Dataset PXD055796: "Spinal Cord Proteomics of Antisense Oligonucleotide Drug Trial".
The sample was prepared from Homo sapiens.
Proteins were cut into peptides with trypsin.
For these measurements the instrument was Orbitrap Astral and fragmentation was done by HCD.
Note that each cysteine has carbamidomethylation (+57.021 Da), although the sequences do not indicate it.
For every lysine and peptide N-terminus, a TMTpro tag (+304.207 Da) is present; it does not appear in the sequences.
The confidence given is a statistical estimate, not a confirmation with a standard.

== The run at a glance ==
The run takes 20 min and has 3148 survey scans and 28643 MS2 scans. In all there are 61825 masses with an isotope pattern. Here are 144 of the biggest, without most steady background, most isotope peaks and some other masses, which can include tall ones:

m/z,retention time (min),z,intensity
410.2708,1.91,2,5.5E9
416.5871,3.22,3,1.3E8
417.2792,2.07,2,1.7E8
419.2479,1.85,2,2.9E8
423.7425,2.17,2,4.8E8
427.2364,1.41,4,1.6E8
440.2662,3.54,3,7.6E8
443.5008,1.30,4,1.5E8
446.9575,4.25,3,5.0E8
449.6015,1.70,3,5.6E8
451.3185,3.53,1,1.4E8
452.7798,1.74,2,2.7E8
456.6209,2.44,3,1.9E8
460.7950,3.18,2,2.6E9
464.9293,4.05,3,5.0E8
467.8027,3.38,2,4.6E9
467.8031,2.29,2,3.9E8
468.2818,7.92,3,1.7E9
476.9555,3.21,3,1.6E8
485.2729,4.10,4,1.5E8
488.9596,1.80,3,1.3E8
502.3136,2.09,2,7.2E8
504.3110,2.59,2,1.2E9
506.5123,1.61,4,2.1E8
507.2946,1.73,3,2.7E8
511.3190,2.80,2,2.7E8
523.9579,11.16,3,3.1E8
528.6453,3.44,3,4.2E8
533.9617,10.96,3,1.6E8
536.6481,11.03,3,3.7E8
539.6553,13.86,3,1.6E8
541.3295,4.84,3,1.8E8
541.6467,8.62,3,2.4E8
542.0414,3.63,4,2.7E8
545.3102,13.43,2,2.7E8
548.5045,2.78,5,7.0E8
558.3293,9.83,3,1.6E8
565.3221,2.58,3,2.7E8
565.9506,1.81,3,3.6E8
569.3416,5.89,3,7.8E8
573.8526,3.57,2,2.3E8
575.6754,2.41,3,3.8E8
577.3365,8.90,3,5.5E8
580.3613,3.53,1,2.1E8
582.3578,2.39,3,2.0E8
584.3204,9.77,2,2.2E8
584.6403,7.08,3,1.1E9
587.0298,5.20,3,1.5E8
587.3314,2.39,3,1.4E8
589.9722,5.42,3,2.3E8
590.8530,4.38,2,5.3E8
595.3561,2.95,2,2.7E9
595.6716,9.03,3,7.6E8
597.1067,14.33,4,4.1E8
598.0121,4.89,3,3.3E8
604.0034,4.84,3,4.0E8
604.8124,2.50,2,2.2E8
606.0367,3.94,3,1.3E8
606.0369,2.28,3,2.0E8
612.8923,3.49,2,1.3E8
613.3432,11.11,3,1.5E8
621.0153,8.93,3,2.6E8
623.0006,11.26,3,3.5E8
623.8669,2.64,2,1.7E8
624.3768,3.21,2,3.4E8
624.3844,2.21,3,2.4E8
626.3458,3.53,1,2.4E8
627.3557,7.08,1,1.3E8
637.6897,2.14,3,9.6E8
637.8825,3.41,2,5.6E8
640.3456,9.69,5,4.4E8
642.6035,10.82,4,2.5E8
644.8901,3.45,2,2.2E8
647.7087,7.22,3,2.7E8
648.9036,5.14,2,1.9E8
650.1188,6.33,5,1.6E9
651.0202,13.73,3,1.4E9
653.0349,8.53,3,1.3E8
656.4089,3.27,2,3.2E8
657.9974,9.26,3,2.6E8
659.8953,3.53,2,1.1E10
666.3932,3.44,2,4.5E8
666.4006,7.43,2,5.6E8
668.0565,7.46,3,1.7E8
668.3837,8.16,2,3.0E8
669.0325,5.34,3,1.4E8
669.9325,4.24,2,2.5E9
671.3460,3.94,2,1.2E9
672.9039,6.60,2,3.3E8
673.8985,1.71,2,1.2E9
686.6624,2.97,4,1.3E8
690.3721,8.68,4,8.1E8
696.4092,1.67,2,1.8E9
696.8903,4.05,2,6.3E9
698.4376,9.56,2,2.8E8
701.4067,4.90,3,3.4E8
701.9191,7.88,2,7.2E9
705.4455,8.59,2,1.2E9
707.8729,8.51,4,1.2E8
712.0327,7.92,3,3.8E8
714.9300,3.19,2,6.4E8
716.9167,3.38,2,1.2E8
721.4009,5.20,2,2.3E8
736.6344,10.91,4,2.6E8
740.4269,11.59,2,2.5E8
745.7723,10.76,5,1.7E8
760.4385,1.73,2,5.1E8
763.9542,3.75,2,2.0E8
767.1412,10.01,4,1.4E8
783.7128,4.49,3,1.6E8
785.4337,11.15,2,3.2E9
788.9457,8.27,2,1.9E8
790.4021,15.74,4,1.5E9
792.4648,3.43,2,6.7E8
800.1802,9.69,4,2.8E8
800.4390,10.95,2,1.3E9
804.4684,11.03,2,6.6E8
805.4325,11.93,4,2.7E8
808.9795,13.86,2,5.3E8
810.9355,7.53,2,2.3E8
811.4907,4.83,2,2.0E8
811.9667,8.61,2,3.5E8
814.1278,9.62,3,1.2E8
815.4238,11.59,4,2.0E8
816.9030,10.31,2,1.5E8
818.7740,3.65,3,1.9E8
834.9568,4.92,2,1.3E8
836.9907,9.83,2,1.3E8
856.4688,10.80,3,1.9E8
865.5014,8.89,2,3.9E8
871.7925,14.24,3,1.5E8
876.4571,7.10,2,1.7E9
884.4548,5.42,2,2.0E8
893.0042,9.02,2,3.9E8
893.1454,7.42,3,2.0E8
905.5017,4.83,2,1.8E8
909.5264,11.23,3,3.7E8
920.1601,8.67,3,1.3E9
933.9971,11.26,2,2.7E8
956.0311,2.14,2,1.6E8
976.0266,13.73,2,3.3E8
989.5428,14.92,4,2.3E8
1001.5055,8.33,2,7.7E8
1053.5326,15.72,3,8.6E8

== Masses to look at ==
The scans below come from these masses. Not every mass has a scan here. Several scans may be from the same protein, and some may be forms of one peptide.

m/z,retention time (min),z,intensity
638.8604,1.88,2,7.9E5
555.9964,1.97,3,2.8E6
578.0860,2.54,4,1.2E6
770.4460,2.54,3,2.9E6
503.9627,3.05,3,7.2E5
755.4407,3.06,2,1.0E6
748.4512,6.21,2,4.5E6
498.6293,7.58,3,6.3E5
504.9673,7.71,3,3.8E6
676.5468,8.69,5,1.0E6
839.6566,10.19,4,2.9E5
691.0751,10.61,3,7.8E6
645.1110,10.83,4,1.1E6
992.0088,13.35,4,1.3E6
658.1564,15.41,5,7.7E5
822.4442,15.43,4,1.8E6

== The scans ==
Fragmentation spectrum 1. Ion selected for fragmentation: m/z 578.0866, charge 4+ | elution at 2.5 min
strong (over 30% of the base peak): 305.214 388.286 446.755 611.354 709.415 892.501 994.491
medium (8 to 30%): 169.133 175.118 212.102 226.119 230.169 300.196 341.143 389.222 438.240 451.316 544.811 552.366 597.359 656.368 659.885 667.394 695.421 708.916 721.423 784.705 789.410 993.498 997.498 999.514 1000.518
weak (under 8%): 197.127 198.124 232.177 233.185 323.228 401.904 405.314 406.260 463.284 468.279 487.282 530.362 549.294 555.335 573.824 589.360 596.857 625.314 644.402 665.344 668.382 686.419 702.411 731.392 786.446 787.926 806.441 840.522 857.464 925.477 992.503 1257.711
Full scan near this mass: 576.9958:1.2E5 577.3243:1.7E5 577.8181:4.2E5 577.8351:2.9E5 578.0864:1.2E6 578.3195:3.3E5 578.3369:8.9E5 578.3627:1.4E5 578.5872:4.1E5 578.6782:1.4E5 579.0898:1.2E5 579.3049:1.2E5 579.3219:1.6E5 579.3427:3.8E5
Fragment ions: tag ion 305.214; int PQD 341.143; y4-H2O^2+ 389.222; b1 406.260; y5-NH3^2+ 438.240; y5^2+ 446.755; y1 451.316; b2 463.284; y6-H2O^2+ 487.282; y7^2+ 544.811; y2 552.366; prec-NH3^4+ 573.824; b6^2+ 611.354; int PNK 644.402; b7^2+ 659.885; y3 667.394; b8^2+ 709.415; b5 789.410; int PNKPV 840.522; y5 892.501
Peptide call: TGDPNKPVPQDTK
Conf.: 99%

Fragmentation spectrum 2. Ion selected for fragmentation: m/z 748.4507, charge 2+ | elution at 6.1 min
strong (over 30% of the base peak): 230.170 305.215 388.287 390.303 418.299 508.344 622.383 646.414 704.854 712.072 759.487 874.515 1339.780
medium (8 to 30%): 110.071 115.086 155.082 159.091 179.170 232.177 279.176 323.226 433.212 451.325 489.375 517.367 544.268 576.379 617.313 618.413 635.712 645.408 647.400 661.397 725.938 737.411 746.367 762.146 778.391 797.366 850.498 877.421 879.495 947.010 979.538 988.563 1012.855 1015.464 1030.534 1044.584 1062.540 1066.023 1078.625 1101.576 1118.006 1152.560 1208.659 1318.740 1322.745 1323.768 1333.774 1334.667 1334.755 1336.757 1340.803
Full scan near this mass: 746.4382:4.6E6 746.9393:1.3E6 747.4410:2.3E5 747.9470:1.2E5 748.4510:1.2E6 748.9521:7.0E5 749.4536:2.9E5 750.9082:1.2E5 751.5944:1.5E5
Fragment ions: tag ion 305.215; a1 390.303; b1 418.299; y1 451.325; a2 489.375; y2 508.344; b2 517.367; a3 618.413; y3 622.383; b3 646.414; y4 737.411; b4 759.487; y5 850.498; b5 874.515; y6 979.538; b6 988.563
Peptide call: LVEIDNGK
Conf.: 99%

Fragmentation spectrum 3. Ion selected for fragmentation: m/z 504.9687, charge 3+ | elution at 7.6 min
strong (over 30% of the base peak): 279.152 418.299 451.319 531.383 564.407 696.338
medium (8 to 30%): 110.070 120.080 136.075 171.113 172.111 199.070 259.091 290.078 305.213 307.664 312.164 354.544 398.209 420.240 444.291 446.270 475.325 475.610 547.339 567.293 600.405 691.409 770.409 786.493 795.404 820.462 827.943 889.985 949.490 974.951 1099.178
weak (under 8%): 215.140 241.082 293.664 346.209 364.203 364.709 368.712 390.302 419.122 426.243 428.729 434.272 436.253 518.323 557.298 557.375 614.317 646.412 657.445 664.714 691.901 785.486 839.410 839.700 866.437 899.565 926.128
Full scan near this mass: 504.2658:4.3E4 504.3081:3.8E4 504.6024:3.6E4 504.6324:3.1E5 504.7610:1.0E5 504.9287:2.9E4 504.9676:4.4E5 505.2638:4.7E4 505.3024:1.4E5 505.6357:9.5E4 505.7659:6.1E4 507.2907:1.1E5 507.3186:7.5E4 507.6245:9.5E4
Fragment ions: tag ion 305.213; a1 390.302; b1 418.299; int CEE 419.122; y1 451.319; b2 531.383; y2 564.407; b3 691.409; b4 820.462; b5 949.490
Peptide call: LICEELK
Conf.: 80%
Not ruled out: LLCEELK [20%]

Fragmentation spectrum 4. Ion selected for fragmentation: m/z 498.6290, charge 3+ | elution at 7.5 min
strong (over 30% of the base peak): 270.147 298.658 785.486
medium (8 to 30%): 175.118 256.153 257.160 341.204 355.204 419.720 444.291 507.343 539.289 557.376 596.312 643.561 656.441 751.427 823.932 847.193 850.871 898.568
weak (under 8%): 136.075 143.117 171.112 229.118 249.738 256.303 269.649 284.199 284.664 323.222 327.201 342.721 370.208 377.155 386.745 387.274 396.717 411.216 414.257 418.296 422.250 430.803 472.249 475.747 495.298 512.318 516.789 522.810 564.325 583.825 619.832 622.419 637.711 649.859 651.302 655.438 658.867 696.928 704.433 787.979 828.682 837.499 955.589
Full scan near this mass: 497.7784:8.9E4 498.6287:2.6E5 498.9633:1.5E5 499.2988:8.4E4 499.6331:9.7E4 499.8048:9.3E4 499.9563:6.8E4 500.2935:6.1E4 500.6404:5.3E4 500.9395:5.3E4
Fragment ions: int GL-CO 143.117; int GL 171.112; y1 175.118; int EV 229.118; y2-NH3 257.160; b2^2+ 270.147; b3^2+ 298.658; b4^2+ 355.204; y3 387.274; b5^2+ 419.720; y4 444.291; b7-H2O^2+ 516.789; b2 539.289; y5 557.376; b3 596.312; y6 656.441; y7 785.486; y8 898.568; y9 955.589
Peptide call: D[Dehydrated]HGLEVLGLVR
Conf.: 90%

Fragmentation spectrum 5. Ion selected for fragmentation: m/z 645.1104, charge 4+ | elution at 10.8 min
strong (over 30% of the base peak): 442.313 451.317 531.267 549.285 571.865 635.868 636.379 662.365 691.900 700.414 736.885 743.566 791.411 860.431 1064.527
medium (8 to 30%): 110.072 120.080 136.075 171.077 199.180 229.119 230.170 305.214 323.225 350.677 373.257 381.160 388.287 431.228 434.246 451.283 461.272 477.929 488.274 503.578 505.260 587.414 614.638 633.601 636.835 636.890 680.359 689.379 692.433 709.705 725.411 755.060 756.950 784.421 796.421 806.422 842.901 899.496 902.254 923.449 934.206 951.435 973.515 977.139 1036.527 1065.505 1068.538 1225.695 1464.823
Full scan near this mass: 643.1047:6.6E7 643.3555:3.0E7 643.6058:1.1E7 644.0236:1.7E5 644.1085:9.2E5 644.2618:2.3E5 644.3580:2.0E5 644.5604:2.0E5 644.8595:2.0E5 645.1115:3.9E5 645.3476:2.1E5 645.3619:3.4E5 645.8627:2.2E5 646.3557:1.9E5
Fragment ions: tag ion 305.214; y2^2+ 442.313; y1 451.317; b2-H2O 531.267; b2 549.285; y4^2+ 571.865; y5^2+ 636.379; b3 662.365; y6-NH3^2+ 691.900; y6^2+ 700.414; y7^2+ 756.950; b4 791.411; a5 923.449; b5 951.435; a6 1036.527; b6 1064.527
Peptide call: EDLECLIQEQMKK as its M+1 isotope
Conf.: 99%

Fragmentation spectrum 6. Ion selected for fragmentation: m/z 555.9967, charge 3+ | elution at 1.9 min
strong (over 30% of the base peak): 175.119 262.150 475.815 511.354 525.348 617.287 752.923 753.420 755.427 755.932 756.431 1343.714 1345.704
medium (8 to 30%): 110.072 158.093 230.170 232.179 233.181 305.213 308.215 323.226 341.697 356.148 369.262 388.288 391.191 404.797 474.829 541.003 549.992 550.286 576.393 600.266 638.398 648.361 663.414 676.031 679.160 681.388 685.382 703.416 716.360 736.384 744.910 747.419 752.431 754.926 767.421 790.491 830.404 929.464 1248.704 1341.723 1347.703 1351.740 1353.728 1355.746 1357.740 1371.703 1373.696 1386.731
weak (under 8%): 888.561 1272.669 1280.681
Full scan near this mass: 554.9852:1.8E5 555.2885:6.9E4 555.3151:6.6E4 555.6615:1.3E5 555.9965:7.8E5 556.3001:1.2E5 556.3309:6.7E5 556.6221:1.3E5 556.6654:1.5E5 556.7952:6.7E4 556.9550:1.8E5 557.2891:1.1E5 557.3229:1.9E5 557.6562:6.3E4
Fragment ions: y1-NH3 158.093; y1 175.119; y2 262.150; tag ion 305.213; b1^2+ 369.262; y3 391.191; b3^2+ 475.815; b4^2+ 525.348; prec-H2O^3+ 549.992; y5-NH3 600.266; y5 617.287; b6^2+ 638.398; y6 716.360; y7 830.404; y8 929.464
Peptide call: KVNVPEESR
Conf.: 99%

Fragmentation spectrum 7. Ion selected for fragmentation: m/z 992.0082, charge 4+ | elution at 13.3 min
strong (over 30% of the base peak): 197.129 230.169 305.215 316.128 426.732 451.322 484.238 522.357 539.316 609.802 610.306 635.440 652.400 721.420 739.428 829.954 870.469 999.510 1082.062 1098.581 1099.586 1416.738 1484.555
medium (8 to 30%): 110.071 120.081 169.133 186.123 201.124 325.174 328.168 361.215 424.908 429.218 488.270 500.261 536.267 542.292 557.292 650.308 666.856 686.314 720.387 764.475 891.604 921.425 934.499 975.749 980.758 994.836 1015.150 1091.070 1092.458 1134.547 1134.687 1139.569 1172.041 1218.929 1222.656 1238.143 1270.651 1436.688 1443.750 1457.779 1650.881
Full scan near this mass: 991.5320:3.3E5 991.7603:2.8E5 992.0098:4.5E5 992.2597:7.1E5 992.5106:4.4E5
Fragment ions: immonium H 110.071; immonium F 120.081; tag ion 305.215; y1 451.322; y2 522.357; b2 539.316; y3 635.440; b3 652.400; int N[Deamidated]GKD 720.387; b4-H2O 721.420; b4 739.428; y4 764.475; b5 870.469; b6 999.510; b7 1098.581; b7 M+1 1099.586; y8 1222.656
Peptide call: SFISMEVPVM[Oxidation]VVN[Deamidated]GKDDMHDVEDELAK as its M+1 isotope
Conf.: 90%

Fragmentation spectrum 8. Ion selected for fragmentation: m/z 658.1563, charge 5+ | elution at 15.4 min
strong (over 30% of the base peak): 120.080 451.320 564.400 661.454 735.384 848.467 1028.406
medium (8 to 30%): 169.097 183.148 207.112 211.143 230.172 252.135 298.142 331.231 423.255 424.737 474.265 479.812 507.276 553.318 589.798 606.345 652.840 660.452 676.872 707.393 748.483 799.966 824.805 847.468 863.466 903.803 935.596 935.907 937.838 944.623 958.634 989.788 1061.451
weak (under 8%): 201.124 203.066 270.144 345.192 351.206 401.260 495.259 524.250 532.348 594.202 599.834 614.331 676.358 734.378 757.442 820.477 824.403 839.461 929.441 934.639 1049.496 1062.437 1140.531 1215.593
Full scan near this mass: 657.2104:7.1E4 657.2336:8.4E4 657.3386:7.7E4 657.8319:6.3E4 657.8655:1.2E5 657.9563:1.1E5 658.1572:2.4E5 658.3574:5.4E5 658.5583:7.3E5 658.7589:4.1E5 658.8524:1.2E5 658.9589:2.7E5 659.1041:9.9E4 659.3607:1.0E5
Fragment ions: immonium F 120.080; int PA 169.097; int IP-CO 183.148; int TV 201.124; int IP 211.143; int PAT-H2O 252.135; int PAT 270.144; y3^2+ 331.231; y1 451.320; y6^2+ 479.812; b2 507.276; y2 564.400; b3 606.345; y3 661.454; a4 707.393; b4 735.384; y4 748.483; a5 820.477; b5 848.467; y6 958.634
Peptide call: SDVEIPATVTAFSFEDDTVPLSPLK
Conf.: 90%

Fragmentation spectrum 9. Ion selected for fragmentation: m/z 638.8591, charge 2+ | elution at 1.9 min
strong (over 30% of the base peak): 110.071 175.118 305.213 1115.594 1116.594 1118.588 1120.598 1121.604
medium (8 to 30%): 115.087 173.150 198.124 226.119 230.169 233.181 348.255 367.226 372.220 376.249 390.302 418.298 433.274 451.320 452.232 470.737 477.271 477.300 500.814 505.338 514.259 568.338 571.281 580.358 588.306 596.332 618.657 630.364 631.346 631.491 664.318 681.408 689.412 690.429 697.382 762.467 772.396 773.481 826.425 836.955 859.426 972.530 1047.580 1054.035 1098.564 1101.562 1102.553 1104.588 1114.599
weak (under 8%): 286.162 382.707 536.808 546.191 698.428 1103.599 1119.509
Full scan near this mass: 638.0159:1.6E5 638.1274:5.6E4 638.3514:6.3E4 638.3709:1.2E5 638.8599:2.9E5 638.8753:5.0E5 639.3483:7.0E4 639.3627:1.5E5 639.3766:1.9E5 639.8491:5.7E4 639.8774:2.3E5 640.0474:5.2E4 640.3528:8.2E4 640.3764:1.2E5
Fragment ions: y1 175.118; tag ion 305.213; a1 390.302; b1 418.298; b2 505.338; y5-NH3 571.281; y5 588.306; b4 689.412; y7 772.396; y8 859.426
Peptide call: LSPSPTSQR
Conf.: 35%

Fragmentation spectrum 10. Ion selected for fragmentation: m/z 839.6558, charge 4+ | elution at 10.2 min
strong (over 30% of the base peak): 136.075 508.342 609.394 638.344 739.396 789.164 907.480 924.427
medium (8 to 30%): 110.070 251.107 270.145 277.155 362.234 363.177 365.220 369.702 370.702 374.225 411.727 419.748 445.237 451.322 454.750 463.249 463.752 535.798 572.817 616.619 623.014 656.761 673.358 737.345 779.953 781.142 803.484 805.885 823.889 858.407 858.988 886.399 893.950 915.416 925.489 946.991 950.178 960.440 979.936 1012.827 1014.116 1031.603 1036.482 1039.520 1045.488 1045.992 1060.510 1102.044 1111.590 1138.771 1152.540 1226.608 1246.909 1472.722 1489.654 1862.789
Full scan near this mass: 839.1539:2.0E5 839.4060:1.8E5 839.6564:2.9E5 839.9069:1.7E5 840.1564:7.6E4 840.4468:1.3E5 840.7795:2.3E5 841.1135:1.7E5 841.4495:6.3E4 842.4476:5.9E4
Fragment ions: immonium H 110.070; immonium Y 136.075; b1 362.234; y4-NH3^2+ 365.220; y1 451.322; y2 508.342; y3 609.394; b3 638.344; y10-H2O^2+ 737.345; b4 739.396; y5 803.484; b6-H2O 907.480; b6 925.489
Peptide call: GFETVSYLLEGGSM[Oxidation]AHEDFCGHTGK as its M+2 isotope
Conf.: 85%

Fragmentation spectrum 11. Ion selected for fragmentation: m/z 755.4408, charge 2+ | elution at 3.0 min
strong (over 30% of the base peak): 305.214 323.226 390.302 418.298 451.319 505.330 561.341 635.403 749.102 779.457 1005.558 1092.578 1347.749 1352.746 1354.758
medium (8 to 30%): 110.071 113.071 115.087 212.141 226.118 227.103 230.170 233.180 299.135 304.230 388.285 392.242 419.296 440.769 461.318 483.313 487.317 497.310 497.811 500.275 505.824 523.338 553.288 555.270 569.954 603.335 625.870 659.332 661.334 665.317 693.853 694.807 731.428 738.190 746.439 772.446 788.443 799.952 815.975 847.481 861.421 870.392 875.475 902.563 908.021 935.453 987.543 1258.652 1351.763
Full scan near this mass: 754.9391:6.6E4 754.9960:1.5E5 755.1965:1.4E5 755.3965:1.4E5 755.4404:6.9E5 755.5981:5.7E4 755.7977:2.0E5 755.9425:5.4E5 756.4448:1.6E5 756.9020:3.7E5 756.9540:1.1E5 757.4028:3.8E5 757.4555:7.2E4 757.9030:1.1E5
Fragment ions: tag ion 305.214; a1 390.302; b1 418.298; y1 451.319; b2-H2O 487.317; b2 505.330; y3 635.403; b4 731.428; prec-H2O^2+ 746.439; y5 779.457; b5 788.443; a6 847.481; b6 875.475; y7-H2O 987.543; y7 1005.558; y8 1092.578
Peptide call: LSPEGSPSK
Conf.: 99%

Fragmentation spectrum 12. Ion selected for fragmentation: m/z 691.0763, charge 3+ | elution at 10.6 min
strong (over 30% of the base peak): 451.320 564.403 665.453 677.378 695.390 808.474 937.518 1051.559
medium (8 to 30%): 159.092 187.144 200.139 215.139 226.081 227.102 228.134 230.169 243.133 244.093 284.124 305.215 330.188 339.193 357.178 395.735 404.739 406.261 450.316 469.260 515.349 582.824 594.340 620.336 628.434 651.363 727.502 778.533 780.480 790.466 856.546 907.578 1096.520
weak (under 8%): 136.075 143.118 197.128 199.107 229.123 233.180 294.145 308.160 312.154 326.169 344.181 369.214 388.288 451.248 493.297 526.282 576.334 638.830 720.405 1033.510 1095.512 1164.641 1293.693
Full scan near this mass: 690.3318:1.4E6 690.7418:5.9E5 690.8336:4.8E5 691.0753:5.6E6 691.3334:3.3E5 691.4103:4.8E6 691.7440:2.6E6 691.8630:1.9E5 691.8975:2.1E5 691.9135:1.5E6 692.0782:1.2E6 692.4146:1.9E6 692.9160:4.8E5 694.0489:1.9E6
Fragment ions: int TI-CO 187.144; int TI-H2O 197.128; int NI-CO 200.139; int TI 215.139; int EN-H2O 226.081; int NI 228.134; int IE 243.133; int EN 244.093; tag ion 305.215; int TIE-H2O 326.169; int TIE 344.181; int IEN 357.178; b1 406.261; y1 451.320; b2 493.297; y2 564.403; b3-H2O 576.334; b3 594.340; y3 665.453; b4-H2O 677.378; b4 695.390; y4 778.533; a5 780.480; b5-H2O 790.466; b5 808.474; y5 907.578; b6 937.518; b7 1051.559; b8 1164.641; b9 1293.693
Peptide call: TSTTIENIEITIK
Conf.: 99%

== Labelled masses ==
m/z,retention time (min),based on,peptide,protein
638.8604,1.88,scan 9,LSPSPTSQR (only a guess),"LMNA, if the peptide is right"
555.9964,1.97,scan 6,KVNVPEESR,ADD3
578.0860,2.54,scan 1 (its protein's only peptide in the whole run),TGDPNKPVPQDTK,NLGN3 (rests on one peptide)
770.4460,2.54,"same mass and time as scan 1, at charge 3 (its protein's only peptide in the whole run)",TGDPNKPVPQDTK,NLGN3 (rests on one peptide)
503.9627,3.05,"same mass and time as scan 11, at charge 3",LSPEGSPSK,ADD3
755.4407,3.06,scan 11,LSPEGSPSK,ADD3
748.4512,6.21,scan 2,LVEIDNGK,LMNA
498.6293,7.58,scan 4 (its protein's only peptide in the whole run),D[Dehydrated]HGLEVLGLVR,NUDT16L1 (or a close relative) (rests on one peptide)
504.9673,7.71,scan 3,LICEELK (I or L uncertain),SEC24D (or a close relative)
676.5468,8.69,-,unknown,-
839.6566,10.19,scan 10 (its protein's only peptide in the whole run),GFETVSYLLEGGSM[Oxidation]AHEDFCGHTGK as its M+2 isotope,PIR (rests on one peptide)
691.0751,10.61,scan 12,TSTTIENIEITIK,ADD3
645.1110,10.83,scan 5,EDLECLIQEQMKK as its M+1 isotope,ADD3
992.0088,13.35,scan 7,SFISMEVPVM[Oxidation]VVN[Deamidated]GKDDMHDVEDELAK as its M+1 isotope,ADD3
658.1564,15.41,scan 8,SDVEIPATVTAFSFEDDTVPLSPLK,ADD3
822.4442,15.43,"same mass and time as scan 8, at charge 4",SDVEIPATVTAFSFEDDTVPLSPLK,ADD3

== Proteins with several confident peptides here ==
- Scans 5, 6, 7, 8, 11 and 12: 6 peptides of Gamma-adducin (ADD3, Q9UEY8). These scans cover residues 69-81, 402-426, 448-456, 618-644, 651-663 and 672-680 of its 706 residues.